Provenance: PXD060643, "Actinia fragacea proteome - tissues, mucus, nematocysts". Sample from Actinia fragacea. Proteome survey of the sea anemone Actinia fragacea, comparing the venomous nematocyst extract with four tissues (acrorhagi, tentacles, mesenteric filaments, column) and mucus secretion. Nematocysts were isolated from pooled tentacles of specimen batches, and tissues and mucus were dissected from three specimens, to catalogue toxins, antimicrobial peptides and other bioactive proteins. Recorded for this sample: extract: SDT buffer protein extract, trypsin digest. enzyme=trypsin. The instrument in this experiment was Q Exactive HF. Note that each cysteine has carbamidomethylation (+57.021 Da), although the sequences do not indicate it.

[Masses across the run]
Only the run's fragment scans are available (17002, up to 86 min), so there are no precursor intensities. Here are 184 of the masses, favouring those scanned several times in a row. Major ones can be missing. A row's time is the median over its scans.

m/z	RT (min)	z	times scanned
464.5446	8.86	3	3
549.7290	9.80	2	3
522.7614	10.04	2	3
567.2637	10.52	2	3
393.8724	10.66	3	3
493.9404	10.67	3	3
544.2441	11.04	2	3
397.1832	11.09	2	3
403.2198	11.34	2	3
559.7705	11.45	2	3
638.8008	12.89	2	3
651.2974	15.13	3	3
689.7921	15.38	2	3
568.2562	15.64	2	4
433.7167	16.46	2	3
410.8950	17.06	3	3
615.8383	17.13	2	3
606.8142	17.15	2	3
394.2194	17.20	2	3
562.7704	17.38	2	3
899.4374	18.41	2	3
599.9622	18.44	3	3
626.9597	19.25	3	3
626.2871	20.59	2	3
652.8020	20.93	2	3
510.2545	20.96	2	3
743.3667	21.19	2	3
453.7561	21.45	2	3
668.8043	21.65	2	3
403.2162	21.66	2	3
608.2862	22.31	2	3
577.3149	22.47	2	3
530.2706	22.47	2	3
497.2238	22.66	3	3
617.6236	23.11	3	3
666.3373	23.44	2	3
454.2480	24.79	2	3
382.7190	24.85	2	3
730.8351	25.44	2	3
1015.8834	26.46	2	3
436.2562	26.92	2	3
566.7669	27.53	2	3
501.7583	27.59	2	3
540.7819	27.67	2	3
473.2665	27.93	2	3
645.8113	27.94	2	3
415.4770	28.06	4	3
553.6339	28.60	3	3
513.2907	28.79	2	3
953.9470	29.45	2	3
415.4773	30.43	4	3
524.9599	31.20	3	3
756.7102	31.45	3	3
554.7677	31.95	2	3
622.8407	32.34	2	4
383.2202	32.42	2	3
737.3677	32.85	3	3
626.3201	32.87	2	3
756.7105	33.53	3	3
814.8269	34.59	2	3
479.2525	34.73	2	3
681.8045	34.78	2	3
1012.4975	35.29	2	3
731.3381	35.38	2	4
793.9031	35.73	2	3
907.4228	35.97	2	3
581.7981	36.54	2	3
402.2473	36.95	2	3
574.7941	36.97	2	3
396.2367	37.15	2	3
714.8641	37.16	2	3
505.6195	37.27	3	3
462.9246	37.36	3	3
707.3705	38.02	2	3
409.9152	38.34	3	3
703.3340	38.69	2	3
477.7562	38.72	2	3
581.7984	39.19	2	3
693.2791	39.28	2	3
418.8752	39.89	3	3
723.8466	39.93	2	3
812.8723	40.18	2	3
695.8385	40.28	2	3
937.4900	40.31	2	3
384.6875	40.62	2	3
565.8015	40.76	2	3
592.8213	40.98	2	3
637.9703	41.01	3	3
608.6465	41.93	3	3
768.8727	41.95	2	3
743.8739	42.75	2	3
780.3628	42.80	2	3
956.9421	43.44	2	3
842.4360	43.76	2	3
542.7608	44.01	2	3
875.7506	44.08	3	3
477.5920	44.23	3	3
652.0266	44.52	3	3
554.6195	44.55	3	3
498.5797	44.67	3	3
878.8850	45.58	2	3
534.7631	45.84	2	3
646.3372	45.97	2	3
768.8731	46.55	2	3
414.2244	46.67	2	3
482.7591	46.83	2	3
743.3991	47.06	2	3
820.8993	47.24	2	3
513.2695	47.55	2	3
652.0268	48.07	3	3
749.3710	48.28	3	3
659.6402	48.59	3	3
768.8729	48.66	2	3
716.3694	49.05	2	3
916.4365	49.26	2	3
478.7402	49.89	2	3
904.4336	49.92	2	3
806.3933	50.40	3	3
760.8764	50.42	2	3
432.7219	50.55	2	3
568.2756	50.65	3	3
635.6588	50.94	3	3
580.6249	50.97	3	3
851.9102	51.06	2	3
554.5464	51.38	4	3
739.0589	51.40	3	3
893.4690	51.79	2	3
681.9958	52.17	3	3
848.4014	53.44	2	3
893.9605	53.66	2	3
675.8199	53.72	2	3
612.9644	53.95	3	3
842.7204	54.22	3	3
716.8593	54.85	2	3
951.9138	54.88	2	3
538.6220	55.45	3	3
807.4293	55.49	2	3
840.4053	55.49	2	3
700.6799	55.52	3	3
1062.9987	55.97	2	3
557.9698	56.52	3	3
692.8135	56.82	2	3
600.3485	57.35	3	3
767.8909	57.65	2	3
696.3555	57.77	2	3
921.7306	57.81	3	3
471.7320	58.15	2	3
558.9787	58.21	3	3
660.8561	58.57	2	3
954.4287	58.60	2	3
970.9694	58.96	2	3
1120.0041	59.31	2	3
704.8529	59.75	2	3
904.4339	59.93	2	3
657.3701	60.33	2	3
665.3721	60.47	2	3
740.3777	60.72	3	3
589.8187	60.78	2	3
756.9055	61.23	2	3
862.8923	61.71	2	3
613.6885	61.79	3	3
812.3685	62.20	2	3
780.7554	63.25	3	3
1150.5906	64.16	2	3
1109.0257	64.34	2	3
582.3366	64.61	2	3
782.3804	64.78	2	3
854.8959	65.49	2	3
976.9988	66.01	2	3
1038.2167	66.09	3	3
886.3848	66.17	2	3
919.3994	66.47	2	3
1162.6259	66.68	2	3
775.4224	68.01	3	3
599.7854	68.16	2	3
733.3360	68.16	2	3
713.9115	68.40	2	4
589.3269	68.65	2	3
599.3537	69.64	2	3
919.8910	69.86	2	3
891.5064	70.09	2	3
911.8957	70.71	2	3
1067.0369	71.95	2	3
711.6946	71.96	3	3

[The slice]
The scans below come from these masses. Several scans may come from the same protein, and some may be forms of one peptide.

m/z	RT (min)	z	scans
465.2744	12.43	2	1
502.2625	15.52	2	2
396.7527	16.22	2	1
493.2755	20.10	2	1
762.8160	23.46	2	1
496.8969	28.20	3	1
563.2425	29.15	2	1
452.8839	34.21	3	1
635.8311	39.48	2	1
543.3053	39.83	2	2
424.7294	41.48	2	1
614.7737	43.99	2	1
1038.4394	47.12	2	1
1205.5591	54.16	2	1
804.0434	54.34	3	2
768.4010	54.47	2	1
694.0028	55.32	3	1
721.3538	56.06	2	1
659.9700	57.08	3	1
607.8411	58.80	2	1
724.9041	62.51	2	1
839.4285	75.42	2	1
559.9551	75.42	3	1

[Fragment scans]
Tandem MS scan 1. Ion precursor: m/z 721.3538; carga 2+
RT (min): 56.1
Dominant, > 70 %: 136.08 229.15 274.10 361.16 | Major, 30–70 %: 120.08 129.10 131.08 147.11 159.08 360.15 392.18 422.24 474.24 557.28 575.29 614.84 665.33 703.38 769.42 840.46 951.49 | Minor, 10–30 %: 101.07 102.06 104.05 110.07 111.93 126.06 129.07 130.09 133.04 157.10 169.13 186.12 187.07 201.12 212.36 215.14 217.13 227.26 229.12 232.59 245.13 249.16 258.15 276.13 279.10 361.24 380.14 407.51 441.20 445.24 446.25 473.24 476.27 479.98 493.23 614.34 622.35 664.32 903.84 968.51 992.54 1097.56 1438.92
ID: SADAEQAFSLFQK
Match confidence: 99%
Protein: Cdc42-interacting protein 4 homolog (LOC116298273, A0A6P8IB18, Actinia tenebrosa)
Peak identities: 101.07 [immonium Q], 102.06 [immonium E], 120.08 [immonium F], 129.10 [y_1-18], 130.09 [y_1-17], 131.08 [a_2], 147.11 [y_1], 159.08 [b_2], 258.15 [y_2-17], 274.10 [b_3], 422.24 [y_3], 622.35 [y_5], 769.42 [y_6], 840.46 [y_7], 951.49 [y_8-17], 968.51 [y_8], 1097.56 [y_9]

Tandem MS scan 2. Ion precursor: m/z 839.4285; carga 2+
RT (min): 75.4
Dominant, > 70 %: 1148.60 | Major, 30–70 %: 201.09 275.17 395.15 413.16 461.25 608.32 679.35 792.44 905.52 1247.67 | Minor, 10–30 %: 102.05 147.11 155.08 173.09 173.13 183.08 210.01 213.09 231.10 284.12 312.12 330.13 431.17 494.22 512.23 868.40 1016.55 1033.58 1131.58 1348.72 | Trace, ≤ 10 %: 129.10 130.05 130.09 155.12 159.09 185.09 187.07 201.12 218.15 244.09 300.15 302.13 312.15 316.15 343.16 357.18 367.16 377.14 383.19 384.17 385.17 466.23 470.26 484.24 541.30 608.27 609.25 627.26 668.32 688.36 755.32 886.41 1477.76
ID: EAETVDQLLAFWGAK
Match confidence: 99%
Protein: Uncharacterized protein LOC116295159 (LOC116295159, A0A6P8HTM5, Actinia tenebrosa)
Peak identities: 102.05 [a_1], 129.10 [y_1-18], 130.09 [y_1-17], 147.11 [y_1], 159.09 [immonium W], 173.09 [a_2], 183.08 [b_2-18], 201.09 [b_2], 201.12 [y_2-17], 213.09 [int. ET-18], 218.15 [y_2], 231.10 [int. ET], 244.09 [int. DQ], 275.17 [y_3], 302.13 [a_3], 312.12 [b_3-18], 316.15 [int. TVD], 330.13 [b_3], 343.16 [int. VDQ], 357.18 [int. DQL], 413.16 [b_4-18], 431.17 [b_4], 461.25 [y_4], 470.26 [int. DQLL], 512.23 [b_5-18], 608.32 [y_5], 627.26 [b_6-18], 679.35 [y_6], 755.32 [b_7-18], 792.44 [y_7], 868.40 [b_8-18], 886.41 [b_8], 905.52 [y_8], 1016.55 [y_9-17], 1033.58 [y_9], 1131.58 [y_10-17], 1148.60 [y_10], 1247.67 [y_11], 1348.72 [y_12], 1477.76 [y_13]

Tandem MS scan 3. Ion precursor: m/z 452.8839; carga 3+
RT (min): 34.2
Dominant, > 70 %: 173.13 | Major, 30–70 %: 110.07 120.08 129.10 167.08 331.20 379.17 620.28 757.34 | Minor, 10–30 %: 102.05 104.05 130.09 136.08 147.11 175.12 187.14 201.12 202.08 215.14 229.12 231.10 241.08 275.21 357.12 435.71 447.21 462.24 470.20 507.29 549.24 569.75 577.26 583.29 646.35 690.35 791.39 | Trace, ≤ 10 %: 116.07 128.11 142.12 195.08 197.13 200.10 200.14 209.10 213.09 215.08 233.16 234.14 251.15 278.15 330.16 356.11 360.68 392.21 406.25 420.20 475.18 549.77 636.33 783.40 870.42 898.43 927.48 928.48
ID: SIEEDFETMKK
Match confidence: 99%
Protein: 60S ribosomal protein L3-like (LOC116289539, A0A6P8HIE7, Actinia tenebrosa)
Peak identities: 102.05 [immonium E], 104.05 [immonium M], 120.08 [immonium F], 129.10 [y_1-18], 130.09 [y_1-17], 147.11 [y_1], 173.13 [a_2], 201.12 [b_2], 275.21 [y_2], 330.16 [b_3], 392.21 [y_6(2+)], 406.25 [y_3], 447.21 [precursor-17(3+)], 507.29 [y_4], 569.75 [y_9-18(2+)], 636.33 [y_5], 783.40 [y_6], 898.43 [y_7]

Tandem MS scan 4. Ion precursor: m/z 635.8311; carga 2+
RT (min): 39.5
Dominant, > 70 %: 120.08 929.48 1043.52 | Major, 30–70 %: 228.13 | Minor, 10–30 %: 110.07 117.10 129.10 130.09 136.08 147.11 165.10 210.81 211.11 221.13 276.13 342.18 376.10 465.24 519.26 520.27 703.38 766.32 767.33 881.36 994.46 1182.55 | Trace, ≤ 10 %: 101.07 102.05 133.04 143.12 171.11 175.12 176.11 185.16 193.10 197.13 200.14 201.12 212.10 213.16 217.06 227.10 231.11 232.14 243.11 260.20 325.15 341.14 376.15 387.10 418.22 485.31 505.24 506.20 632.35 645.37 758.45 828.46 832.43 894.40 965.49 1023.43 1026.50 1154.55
ID: VQNPEALTWGR
Match confidence: 99%
Protein: Xaa-Pro aminopeptidase 1-like isoform X1 (LOC116296816, A0A6P8I7U4, Actinia tenebrosa)
Peak identities: 101.07 [immonium Q], 102.05 [immonium E], 175.12 [y_1], 200.14 [a_2], 211.11 [b_2-17], 228.13 [b_2], 232.14 [y_2], 325.15 [b_3-17], 341.14 [int. NPE], 342.18 [b_3], 418.22 [y_3], 465.24 [y_8(2+)], 519.26 [y_4], 632.35 [y_5], 703.38 [y_6], 832.43 [y_7], 929.48 [y_8], 1026.50 [y_9-17], 1043.52 [y_9], 1154.55 [y_10-17]

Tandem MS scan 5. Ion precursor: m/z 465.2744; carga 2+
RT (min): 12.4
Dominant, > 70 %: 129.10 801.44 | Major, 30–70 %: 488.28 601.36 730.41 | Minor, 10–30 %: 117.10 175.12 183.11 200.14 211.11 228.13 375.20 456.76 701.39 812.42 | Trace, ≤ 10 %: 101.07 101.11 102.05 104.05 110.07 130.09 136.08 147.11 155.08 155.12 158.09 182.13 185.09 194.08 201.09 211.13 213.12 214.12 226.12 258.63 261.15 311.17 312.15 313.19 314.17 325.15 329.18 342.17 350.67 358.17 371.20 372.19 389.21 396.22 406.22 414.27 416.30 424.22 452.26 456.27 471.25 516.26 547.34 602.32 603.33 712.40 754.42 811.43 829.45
ID: KAEILAER
Match confidence: 99%
Protein: Glucosidase 2 subunit beta (LOC116287952, A0A6P8HD93, Actinia tenebrosa)
Peak identities: 101.11 [a_1], 102.05 [immonium E], 158.09 [y_1-17], 175.12 [y_1], 182.13 [b_2-18], 183.11 [b_2-17], 200.14 [b_2], 201.09 [int. AE], 213.12 [b_4-17(2+)], 311.17 [b_3-18], 312.15 [b_3-17], 314.17 [int. AEI], 329.18 [b_3], 358.17 [y_3-17], 375.20 [y_3], 456.27 [precursor-18(2+)], 456.76 [precursor-17(2+)], 471.25 [y_4-17], 488.28 [y_4], 601.36 [y_5], 712.40 [y_6-18], 730.41 [y_6], 801.44 [y_7]

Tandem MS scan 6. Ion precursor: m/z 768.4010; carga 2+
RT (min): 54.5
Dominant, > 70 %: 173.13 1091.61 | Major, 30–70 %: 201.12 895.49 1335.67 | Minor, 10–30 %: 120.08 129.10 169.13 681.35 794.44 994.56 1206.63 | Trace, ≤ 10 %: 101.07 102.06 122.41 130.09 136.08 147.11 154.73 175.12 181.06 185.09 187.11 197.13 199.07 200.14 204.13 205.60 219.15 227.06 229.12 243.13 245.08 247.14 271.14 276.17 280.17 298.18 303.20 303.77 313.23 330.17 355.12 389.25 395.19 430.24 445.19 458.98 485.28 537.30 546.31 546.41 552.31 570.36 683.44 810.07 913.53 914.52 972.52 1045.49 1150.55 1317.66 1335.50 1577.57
ID: TVEDPVTLEYITR
Match confidence: 99%
Protein: Proteasome subunit alpha type (LOC116288513, A0A6P8HEY4, Actinia tenebrosa)
Peak identities: 102.06 [immonium E], 136.08 [immonium Y], 169.13 [int. PV-28], 173.13 [a_2], 175.12 [y_1], 197.13 [int. PV], 201.12 [b_2], 227.06 [int. ED-18], 229.12 [int. VE], 243.13 [int. LE], 245.08 [int. ED], 276.17 [y_2], 280.17 [int. PVT-18], 298.18 [int. PVT], 330.17 [b_3], 389.25 [y_3], 445.19 [b_4], 537.30 [y_9-18(2+)], 546.31 [y_9(2+)], 552.31 [y_4], 681.35 [y_5], 794.44 [y_6], 895.49 [y_7], 994.56 [y_8], 1091.61 [y_9], 1206.63 [y_10], 1317.66 [y_11-18], 1335.67 [y_11]

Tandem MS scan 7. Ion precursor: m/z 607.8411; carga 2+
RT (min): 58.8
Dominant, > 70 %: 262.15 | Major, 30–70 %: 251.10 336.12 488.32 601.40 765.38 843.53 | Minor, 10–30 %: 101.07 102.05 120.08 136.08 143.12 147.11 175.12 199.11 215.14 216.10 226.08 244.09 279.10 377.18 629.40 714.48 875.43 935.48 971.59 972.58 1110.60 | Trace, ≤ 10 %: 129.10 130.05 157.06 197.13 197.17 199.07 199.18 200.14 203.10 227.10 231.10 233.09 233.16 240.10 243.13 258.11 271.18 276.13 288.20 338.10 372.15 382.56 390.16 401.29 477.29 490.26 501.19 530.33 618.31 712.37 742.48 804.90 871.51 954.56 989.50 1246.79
ID: NEQELLSILR
Match confidence: 99%
Protein: U-actitoxin-Avd8a-like (LOC116293320, A0A6P8HV92, Actinia tenebrosa)
Peak identities: 101.07 [immonium Q], 102.05 [immonium E], 175.12 [y_1], 216.10 [a_2], 226.08 [b_2-18], 244.09 [b_2], 271.18 [y_2-17], 288.20 [y_2], 372.15 [b_3], 401.29 [y_3], 477.29 [y_8-18(2+)], 488.32 [y_4], 501.19 [b_4], 601.40 [y_5], 714.48 [y_6], 843.53 [y_7], 954.56 [y_8-17], 971.59 [y_8]

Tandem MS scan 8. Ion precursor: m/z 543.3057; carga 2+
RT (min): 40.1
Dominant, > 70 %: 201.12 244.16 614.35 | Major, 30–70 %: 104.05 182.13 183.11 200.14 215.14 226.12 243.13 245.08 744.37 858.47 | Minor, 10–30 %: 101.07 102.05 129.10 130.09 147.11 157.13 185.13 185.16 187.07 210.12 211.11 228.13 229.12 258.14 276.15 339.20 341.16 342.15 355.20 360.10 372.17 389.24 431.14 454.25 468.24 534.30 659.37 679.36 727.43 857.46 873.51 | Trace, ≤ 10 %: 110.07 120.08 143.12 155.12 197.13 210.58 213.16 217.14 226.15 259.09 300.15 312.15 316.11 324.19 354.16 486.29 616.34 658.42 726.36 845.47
ID: QVMLPQIEK
Match confidence: 99%
Protein: Uncharacterized protein LOC116295159 (LOC116295159, A0A6P8HTM5, Actinia tenebrosa)
Peak identities: 101.07 [a_1], 102.05 [immonium E], 104.05 [immonium M], 129.10 [y_1-18], 130.09 [y_1-17], 147.11 [y_1], 200.14 [a_2], 210.12 [b_2-18], 211.11 [b_2-17], 228.13 [b_2], 258.14 [y_2-18], 276.15 [y_2], 339.20 [int. LPQ], 341.16 [b_3-18], 342.15 [b_3-17], 389.24 [y_3], 454.25 [b_4-18], 468.24 [int. PQIE], 534.30 [precursor-18(2+)], 614.35 [y_5], 679.36 [b_6-18], 727.43 [y_6], 858.47 [y_7]

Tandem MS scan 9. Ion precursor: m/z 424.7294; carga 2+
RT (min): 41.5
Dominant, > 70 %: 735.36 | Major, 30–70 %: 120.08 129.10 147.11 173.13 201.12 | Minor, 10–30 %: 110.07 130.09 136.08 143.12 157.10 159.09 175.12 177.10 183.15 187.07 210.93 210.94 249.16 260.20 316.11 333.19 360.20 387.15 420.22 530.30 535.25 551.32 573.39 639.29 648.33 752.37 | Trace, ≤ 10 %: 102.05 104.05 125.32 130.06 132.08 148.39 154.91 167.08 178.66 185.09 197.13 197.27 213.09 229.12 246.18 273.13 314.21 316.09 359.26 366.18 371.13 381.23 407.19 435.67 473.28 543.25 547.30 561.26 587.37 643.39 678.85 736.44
ID: ISLDSWK
Match confidence: 99%
Protein: Xaa-Pro aminopeptidase 1-like isoform X1 (LOC116296816, A0A6P8I7U4, Actinia tenebrosa)
Peak identities: 129.10 [y_1-18], 130.09 [y_1-17], 147.11 [y_1], 159.09 [immonium W], 173.13 [a_2], 201.12 [b_2], 314.21 [b_3], 333.19 [y_2], 420.22 [y_3], 535.25 [y_4], 648.33 [y_5], 735.36 [y_6]

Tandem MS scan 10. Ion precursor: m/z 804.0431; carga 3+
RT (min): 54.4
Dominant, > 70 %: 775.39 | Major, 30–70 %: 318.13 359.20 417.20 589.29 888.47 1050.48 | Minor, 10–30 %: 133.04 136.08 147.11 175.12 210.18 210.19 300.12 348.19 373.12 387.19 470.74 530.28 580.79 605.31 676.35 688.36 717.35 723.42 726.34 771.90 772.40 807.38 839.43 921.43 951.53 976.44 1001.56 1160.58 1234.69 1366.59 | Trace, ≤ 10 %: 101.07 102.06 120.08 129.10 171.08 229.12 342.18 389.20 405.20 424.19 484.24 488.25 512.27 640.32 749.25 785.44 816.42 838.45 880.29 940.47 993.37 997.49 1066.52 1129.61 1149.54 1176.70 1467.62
ID: STEVIMSCGSDNQLISVTEPSR
Match confidence: 99%
Protein: Glucosidase 2 subunit beta (LOC116287952, A0A6P8HD93, Actinia tenebrosa)
Peak identities: 101.07 [immonium Q], 102.06 [immonium E], 133.04 [immonium C(cam)], 171.08 [b_2-18], 175.12 [y_1], 229.12 [int. EV], 300.12 [b_3-18], 318.13 [b_3], 342.18 [y_3-17], 359.20 [y_3], 389.20 [a_4], 417.20 [b_4], 488.25 [y_4], 512.27 [b_5-18], 530.28 [b_5], 589.29 [y_5], 688.36 [y_6], 775.39 [y_7], 888.47 [y_8], 1001.56 [y_9], 1129.61 [y_10]

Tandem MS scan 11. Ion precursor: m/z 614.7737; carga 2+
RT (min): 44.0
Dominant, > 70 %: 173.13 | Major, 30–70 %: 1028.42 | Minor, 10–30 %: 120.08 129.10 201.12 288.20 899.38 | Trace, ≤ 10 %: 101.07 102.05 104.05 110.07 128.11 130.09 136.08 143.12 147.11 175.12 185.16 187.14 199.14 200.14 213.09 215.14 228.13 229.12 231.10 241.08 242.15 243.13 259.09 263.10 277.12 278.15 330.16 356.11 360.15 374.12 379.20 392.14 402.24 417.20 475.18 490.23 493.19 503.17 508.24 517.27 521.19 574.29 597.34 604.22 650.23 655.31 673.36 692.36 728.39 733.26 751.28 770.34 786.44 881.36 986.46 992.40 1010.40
Against scan 3, this peptide measures about 128.10 Da lighter. Recurring here: scan 3's b_2, b_3 and y_1. Moved by the same mass: that scan's y_3 to 278.15 (y_2 here), y_4 to 379.20 (y_3 here), y_5 to 508.24 (y_4 here), y_6 to 655.31 (y_5 here), y_7 to 770.34 (y_6 here).
ID: SIEEDFETMK
Match confidence: 99%
Protein: 60S ribosomal protein L3-like (LOC116289539, A0A6P8HIE7, Actinia tenebrosa)
Peak identities: 102.05 [immonium E], 104.05 [immonium M], 120.08 [immonium F], 129.10 [y_1-18], 130.09 [y_1-17], 147.11 [y_1], 173.13 [a_2], 201.12 [b_2], 213.09 [int. ET-18], 215.14 [int. IE-28], 231.10 [int. ET], 241.08 [int. EE-18], 243.13 [int. IE], 259.09 [int. EE], 263.10 [int. DF], 277.12 [int. FE], 278.15 [y_2], 330.16 [b_3], 356.11 [int. EED-18], 374.12 [int. EED], 379.20 [y_3], 392.14 [int. EDF], 490.23 [y_4-18], 493.19 [int. DFET], 508.24 [y_4], 521.19 [int. EEDF], 655.31 [y_5], 770.34 [y_6], 881.36 [y_7-18], 899.38 [y_7], 1010.40 [y_8-18], 1028.42 [y_8]

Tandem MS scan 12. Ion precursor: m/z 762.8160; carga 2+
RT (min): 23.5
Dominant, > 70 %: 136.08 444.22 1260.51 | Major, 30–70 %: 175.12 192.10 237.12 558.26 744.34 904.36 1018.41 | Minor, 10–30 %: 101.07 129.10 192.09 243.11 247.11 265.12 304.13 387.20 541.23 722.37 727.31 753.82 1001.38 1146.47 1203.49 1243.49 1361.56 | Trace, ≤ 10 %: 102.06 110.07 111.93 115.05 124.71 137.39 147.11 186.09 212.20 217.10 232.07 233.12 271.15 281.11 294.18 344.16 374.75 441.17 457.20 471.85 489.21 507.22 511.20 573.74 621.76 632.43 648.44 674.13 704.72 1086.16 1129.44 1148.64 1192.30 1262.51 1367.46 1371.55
ID: YTGGQNCWNGPDR
Match confidence: 99%
Protein: Glucosidase 2 subunit beta (LOC116287952, A0A6P8HD93, Actinia tenebrosa)
Peak identities: 101.07 [immonium Q], 115.05 [int. GG], 136.08 [immonium Y], 175.12 [y_1], 186.09 [int. GQ], 237.12 [a_2], 243.11 [int. QN], 247.11 [b_2-18], 265.12 [b_2], 304.13 [b_3-18], 344.16 [int. TGGQ], 387.20 [y_3], 444.22 [y_4], 489.21 [b_5-18], 507.22 [b_5], 541.23 [y_5-17], 558.26 [y_5], 573.74 [y_9(2+)], 621.76 [y_11-18(2+)], 727.31 [y_6-17], 744.34 [y_6], 904.36 [y_7], 1001.38 [y_8-17], 1018.41 [y_8], 1129.44 [y_9-17], 1146.47 [y_9], 1203.49 [y_10], 1243.49 [y_11-17], 1260.51 [y_11], 1361.56 [y_12]

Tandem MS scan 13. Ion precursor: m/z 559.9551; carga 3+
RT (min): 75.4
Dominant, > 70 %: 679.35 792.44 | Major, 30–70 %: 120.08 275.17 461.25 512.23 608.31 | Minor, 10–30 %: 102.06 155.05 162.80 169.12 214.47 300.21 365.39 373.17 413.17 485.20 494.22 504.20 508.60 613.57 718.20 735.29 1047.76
The same neutral mass as scan 2, at another charge and at about the same time. Recurring here: that scan's y_3, y_4, y_5, y_6 and y_7.
ID: EAETVDQLLAFWGAK
Match confidence: 90%
Protein: Uncharacterized protein LOC116295159 (LOC116295159, A0A6P8HTM5, Actinia tenebrosa)
Peak identities: 102.06 [a_1], 120.08 [immonium F], 275.17 [y_3], 413.17 [b_4-18], 461.25 [y_4], 512.23 [b_5-18], 608.31 [y_5], 679.35 [y_6], 792.44 [y_7]

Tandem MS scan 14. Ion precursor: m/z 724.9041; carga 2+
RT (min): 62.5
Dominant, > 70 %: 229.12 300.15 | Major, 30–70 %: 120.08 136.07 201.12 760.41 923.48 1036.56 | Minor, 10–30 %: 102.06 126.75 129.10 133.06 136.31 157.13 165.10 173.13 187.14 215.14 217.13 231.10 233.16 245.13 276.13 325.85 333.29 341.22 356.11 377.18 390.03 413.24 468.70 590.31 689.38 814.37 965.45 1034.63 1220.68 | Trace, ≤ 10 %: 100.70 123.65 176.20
ID: VEAIIYAVESINK
Match confidence: 99%
Protein: Metabotropic glutamate receptor 8-like (LOC116297229, A0A6P8I172, Actinia tenebrosa)
Peak identities: 102.06 [immonium E], 129.10 [y_1-18], 136.07 [immonium Y], 201.12 [a_2], 229.12 [b_2], 300.15 [b_3], 413.24 [b_4], 590.31 [y_5], 689.38 [b_6], 760.41 [b_7], 923.48 [y_8], 1036.56 [y_9], 1220.68 [y_11]

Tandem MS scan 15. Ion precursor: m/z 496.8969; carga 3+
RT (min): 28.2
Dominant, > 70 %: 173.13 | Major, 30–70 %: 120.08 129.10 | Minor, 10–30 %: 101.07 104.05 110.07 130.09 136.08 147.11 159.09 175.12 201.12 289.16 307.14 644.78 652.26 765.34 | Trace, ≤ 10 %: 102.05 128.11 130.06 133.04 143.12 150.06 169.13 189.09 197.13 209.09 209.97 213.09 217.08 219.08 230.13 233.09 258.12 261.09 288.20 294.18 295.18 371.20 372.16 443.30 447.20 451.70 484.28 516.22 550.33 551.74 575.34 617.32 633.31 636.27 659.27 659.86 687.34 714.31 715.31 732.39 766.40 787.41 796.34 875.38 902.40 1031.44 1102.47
ID: TVWAEHLSEECK
Match confidence: 99%
Protein: 60S ribosomal protein L3-like (LOC116289539, A0A6P8HIE7, Actinia tenebrosa)
Peak identities: 102.05 [immonium E], 110.07 [immonium H], 129.10 [y_1-18], 130.09 [y_1-17], 133.04 [immonium C(cam)], 147.11 [y_1], 159.09 [immonium W], 173.13 [a_2], 189.09 [int. SE-28], 201.12 [b_2], 217.08 [int. SE], 230.13 [int. WA-28], 258.12 [int. WA], 307.14 [y_2], 451.70 [y_7(2+)], 516.22 [y_8(2+)], 551.74 [y_9(2+)], 636.27 [y_10-17(2+)], 644.78 [y_10(2+)], 652.26 [y_5], 765.34 [y_6], 902.40 [y_7], 1031.44 [y_8], 1102.47 [y_9]

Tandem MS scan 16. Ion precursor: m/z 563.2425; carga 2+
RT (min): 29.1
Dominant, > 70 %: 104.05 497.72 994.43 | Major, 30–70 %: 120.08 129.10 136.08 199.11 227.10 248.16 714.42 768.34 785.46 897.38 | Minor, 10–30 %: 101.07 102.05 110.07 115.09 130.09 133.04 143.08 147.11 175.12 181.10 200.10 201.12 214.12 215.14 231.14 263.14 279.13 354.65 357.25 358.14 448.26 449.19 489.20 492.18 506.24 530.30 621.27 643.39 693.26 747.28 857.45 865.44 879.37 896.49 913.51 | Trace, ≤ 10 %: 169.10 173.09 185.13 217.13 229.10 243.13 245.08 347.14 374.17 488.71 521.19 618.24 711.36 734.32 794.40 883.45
ID: MPEFDEETK
Match confidence: 99%
Protein: Glucosidase 2 subunit beta (LOC116287952, A0A6P8HD93, Actinia tenebrosa)
Peak identities: 102.05 [immonium E], 104.05 [immonium M], 120.08 [immonium F], 129.10 [y_1-18], 130.09 [y_1-17], 147.11 [y_1], 199.11 [int. PE-28], 227.10 [int. PE], 229.10 [b_2], 245.08 [int. DE], 248.16 [y_2], 358.14 [b_3], 374.17 [int. PEF], 449.19 [y_7(2+)], 488.71 [y_8-18(2+)], 489.20 [int. PEFD], 497.72 [y_8(2+)], 506.24 [y_4], 521.19 [int. EFDE], 618.24 [int. PEFDE], 621.27 [y_5], 747.28 [int. PEFDEE], 768.34 [y_6], 879.37 [y_7-18], 897.38 [y_7], 994.43 [y_8]

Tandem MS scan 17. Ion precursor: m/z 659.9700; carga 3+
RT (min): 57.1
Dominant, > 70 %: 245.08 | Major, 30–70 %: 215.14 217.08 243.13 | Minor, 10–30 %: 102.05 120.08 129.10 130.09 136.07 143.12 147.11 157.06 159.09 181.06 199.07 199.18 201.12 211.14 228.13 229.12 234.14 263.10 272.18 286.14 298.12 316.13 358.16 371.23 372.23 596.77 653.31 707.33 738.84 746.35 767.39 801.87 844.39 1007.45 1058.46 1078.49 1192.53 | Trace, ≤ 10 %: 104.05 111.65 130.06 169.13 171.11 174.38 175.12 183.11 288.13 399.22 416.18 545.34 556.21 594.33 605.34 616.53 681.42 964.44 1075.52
ID: DEIEWLNAYHAECLSK
Match confidence: 99%
Protein: Xaa-Pro aminopeptidase 1-like isoform X1 (LOC116296816, A0A6P8I7U4, Actinia tenebrosa)
Peak identities: 102.05 [immonium E], 129.10 [y_1-18], 130.09 [y_1-17], 136.07 [immonium Y], 147.11 [y_1], 159.09 [immonium W], 183.11 [int. LS-18], 201.12 [int. LS], 215.14 [int. EI-28], 217.08 [a_2], 228.13 [int. LN], 234.14 [y_2], 243.13 [int. EI], 245.08 [b_2], 288.13 [int. EW-28], 298.12 [int. EW-18], 316.13 [int. EW], 358.16 [b_3], 596.77 [y_10(2+)], 653.31 [y_11(2+)], 707.33 [y_6], 746.35 [y_12(2+)], 801.87 [y_13-18(2+)], 844.39 [y_7], 1007.45 [y_8], 1078.49 [y_9], 1192.53 [y_10]

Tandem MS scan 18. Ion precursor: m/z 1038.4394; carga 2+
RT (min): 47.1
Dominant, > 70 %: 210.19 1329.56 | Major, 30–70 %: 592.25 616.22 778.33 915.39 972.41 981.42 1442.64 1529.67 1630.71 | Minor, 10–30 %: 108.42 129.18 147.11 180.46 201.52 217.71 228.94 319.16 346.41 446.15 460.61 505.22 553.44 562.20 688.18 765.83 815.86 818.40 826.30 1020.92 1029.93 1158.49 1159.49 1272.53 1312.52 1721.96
ID: DGGSETSLGNWGHWSGEGDK
Match confidence: 99%
Protein: Glucosidase 2 subunit beta (LOC116287952, A0A6P8HD93, Actinia tenebrosa)
Peak identities: 147.11 [y_1], 319.16 [y_3], 446.15 [b_5], 505.22 [y_5], 592.25 [y_6], 616.22 [b_7-18], 778.33 [y_7], 815.86 [y_15(2+)], 915.39 [y_8], 972.41 [y_9], 1029.93 [precursor-17(2+)], 1158.49 [y_10], 1159.49 [y_10 13C], 1272.53 [y_11], 1312.52 [y_12-17], 1329.56 [y_12], 1442.64 [y_13], 1529.67 [y_14], 1630.71 [y_15]

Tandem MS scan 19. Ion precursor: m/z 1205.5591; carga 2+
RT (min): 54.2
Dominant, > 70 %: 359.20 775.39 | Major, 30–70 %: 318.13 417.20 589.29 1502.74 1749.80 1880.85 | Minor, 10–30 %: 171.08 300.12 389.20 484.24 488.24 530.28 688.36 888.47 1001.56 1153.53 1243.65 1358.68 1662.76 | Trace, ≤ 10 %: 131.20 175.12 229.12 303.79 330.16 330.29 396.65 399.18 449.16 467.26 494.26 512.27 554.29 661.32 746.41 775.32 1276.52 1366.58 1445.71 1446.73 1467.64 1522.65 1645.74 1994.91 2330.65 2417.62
Same neutral mass as scan 10, at another charge and at about the same time. Shared peaks include scan 10's y_1, y_3, y_4, y_5, y_6, y_7, y_8 and y_9.
ID: STEVIMSCGSDNQLISVTEPSR
Match confidence: 90%
Protein: Glucosidase 2 subunit beta (LOC116287952, A0A6P8HD93, Actinia tenebrosa)
Peak identities: 171.08 [b_2-18], 175.12 [y_1], 229.12 [int. EV], 300.12 [b_3-18], 318.13 [b_3], 330.16 [int. TEV], 359.20 [y_3], 389.20 [a_4], 399.18 [b_4-18], 417.20 [b_4], 488.24 [y_4], 512.27 [b_5-18], 530.28 [b_5], 589.29 [y_5], 661.32 [b_6], 688.36 [y_6], 775.39 [y_7], 888.47 [y_8], 1001.56 [y_9], 1153.53 [y_21-17(2+)], 1243.65 [y_11], 1358.68 [y_12], 1445.71 [y_13], 1502.74 [y_14], 1522.65 [b_14], 1645.74 [y_15-17], 1662.76 [y_15], 1749.80 [y_16], 1880.85 [y_17]

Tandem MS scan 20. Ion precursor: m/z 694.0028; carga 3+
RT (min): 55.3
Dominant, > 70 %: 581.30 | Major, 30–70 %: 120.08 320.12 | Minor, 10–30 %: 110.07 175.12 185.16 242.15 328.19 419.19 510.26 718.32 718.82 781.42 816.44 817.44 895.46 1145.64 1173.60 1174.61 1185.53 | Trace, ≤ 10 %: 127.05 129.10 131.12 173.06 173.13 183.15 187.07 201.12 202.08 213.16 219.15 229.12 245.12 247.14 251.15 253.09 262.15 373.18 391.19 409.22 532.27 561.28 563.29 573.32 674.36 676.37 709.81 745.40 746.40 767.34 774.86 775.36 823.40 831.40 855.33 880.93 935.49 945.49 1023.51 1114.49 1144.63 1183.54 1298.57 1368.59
ID: GDFVILHDCGANSIATFSR
Match confidence: 99%
Protein: Uncharacterized protein LOC116295159 (LOC116295159, A0A6P8HTM5, Actinia tenebrosa)
Peak identities: 110.07 [immonium H], 120.08 [immonium F], 173.06 [b_2], 173.13 [int. SI-28], 175.12 [y_1], 185.16 [int. VI-28], 201.12 [int. SI], 202.08 [int. NS], 213.16 [int. VI], 219.15 [int. FV-28], 245.12 [y_2-17], 247.14 [int. FV], 251.15 [int. LH], 253.09 [int. HD], 262.15 [y_2], 320.12 [b_3], 391.19 [a_4], 409.22 [y_3], 419.19 [b_4], 510.26 [y_4], 532.27 [b_5], 563.29 [y_5-18], 581.30 [y_5], 676.37 [y_6-18], 709.81 [y_13-17(2+)], 718.32 [y_13(2+)], 718.82 [y_13(2+) 13C], 774.86 [y_14(2+)], 775.36 [y_14(2+) 13C], 781.42 [y_7], 831.40 [y_15(2+)], 880.93 [y_16(2+)], 895.46 [y_8], 1023.51 [y_10], 1114.49 [b_10], 1183.54 [y_11], 1185.53 [b_11], 1298.57 [y_12], 1368.59 [b_13-18]

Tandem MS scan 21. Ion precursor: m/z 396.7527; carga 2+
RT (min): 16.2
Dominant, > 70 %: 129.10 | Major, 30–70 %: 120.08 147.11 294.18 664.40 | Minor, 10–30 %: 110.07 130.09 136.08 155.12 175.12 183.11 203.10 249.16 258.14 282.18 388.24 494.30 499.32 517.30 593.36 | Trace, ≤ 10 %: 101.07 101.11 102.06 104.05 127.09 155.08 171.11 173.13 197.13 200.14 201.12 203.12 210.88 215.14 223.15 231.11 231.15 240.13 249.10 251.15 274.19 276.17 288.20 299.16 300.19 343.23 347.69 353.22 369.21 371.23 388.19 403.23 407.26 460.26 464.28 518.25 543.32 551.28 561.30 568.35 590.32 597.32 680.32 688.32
ID: KAVYLAK
Match confidence: 95%
Protein: Helicase with zinc finger domain 2-like (LOC116299904, A0A6P8IDQ1, Actinia tenebrosa)
Peak identities: 101.11 [a_1], 129.10 [y_1-18], 130.09 [y_1-17], 136.08 [immonium Y], 147.11 [y_1], 183.11 [b_2-17], 200.14 [b_2], 201.12 [y_2-17], 282.18 [b_3-17], 388.24 [precursor-17(2+)], 494.30 [y_4], 593.36 [y_5], 664.40 [y_6]

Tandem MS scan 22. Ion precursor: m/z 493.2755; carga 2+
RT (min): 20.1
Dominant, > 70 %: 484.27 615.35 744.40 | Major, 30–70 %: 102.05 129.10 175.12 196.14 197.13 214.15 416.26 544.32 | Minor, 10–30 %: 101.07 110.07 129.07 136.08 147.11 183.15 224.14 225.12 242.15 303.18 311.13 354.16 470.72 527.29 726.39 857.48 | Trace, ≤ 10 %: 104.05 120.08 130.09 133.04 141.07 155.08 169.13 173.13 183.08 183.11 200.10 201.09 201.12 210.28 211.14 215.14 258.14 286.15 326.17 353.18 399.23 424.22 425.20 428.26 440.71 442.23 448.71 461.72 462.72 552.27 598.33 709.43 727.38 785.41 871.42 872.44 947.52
ID: QLEAQLQR
Match confidence: 99%
Protein: Dystrophin-like (LOC116295253, A0A6P8HTY3, Actinia tenebrosa)
Peak identities: 101.07 [a_1], 102.05 [immonium E], 175.12 [y_1], 183.08 [int. EA-18], 200.10 [int. AQ], 201.09 [int. EA], 214.15 [a_2], 224.14 [b_2-18], 225.12 [b_2-17], 242.15 [b_2], 286.15 [y_2-17], 303.18 [y_2], 353.18 [b_3-18], 354.16 [b_3-17], 399.23 [y_3-17], 416.26 [y_3], 424.22 [b_4-18], 425.20 [b_4-17], 442.23 [b_4], 484.27 [precursor-18(2+)], 527.29 [y_4-17], 544.32 [y_4], 552.27 [b_5-18], 598.33 [y_5-17], 615.35 [y_5], 726.39 [y_6-18], 727.38 [y_6-17], 744.40 [y_6], 857.48 [y_7]

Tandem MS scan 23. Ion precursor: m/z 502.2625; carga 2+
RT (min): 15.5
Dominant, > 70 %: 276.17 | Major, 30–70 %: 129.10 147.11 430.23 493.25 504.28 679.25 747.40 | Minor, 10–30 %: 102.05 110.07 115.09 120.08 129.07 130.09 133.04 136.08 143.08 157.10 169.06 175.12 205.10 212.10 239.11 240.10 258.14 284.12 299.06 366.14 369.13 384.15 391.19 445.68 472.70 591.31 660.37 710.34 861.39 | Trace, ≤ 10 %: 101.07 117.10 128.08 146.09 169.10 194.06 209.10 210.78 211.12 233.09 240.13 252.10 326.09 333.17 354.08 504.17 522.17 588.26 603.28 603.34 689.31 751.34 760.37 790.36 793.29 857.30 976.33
ID: no reliable match

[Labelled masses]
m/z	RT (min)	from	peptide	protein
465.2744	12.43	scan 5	KAEILAER	Glucosidase 2 subunit beta (A0A6P8HD93)
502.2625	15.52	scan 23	unlabelled	-
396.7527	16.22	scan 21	KAVYLAK	Helicase with zinc finger domain 2-like (A0A6P8IDQ1)
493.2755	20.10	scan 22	QLEAQLQR	Dystrophin-like (A0A6P8HTY3)
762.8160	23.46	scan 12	YTGGQNCWNGPDR	Glucosidase 2 subunit beta (A0A6P8HD93)
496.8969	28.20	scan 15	TVWAEHLSEECK	60S ribosomal protein L3-like (A0A6P8HIE7)
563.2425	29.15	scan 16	MPEFDEETK	Glucosidase 2 subunit beta (A0A6P8HD93)
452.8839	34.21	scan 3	SIEEDFETMKK	60S ribosomal protein L3-like (A0A6P8HIE7)
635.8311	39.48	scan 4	VQNPEALTWGR	Xaa-Pro aminopeptidase 1-like isoform X1 (A0A6P8I7U4)
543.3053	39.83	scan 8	QVMLPQIEK	Uncharacterized protein LOC116295159 (A0A6P8HTM5)
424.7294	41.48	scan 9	ISLDSWK	Xaa-Pro aminopeptidase 1-like isoform X1 (A0A6P8I7U4)
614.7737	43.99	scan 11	SIEEDFETMK	60S ribosomal protein L3-like (A0A6P8HIE7)
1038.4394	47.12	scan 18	DGGSETSLGNWGHWSGEGDK	Glucosidase 2 subunit beta (A0A6P8HD93)
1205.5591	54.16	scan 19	STEVIMSCGSDNQLISVTEPSR	Glucosidase 2 subunit beta (A0A6P8HD93)
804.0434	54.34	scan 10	STEVIMSCGSDNQLISVTEPSR	Glucosidase 2 subunit beta (A0A6P8HD93)
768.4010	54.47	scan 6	TVEDPVTLEYITR	Proteasome subunit alpha type (A0A6P8HEY4)
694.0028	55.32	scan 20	GDFVILHDCGANSIATFSR	Uncharacterized protein LOC116295159 (A0A6P8HTM5)
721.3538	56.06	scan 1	SADAEQAFSLFQK	Cdc42-interacting protein 4 homolog (A0A6P8IB18)
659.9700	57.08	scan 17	DEIEWLNAYHAECLSK	Xaa-Pro aminopeptidase 1-like isoform X1 (A0A6P8I7U4)
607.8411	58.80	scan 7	NEQELLSILR	U-actitoxin-Avd8a-like (A0A6P8HV92)
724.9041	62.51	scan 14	VEAIIYAVESINK	Metabotropic glutamate receptor 8-like (A0A6P8I172)
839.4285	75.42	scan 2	EAETVDQLLAFWGAK	Uncharacterized protein LOC116295159 (A0A6P8HTM5)
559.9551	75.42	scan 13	EAETVDQLLAFWGAK	Uncharacterized protein LOC116295159 (A0A6P8HTM5)

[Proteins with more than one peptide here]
- Scans 2, 8, 13 and 20: 3 peptides of Uncharacterized protein LOC116295159 (LOC116295159, A0A6P8HTM5, Actinia tenebrosa). These scans cover residues 376-403 and 429-443 of its 445 residues.
- Scans 3, 11 and 15: 3 peptides of 60S ribosomal protein L3-like (LOC116289539, A0A6P8HIE7, Actinia tenebrosa). These scans cover residues 104-115 and 145-155 of its 406 residues.
- Scans 4, 9 and 17: 3 peptides of Xaa-Pro aminopeptidase 1-like isoform X1 (LOC116296816, A0A6P8I7U4, Actinia tenebrosa). These scans cover residues 126-132, 503-513 and 588-603 of its 627 residues.
- Scans 5, 10, 12, 16, 18 and 19: 5 peptides of Glucosidase 2 subunit beta (LOC116287952, A0A6P8HD93, Actinia tenebrosa). These scans cover residues 213-220, 322-330, 405-424 and 430-464 of its 490 residues.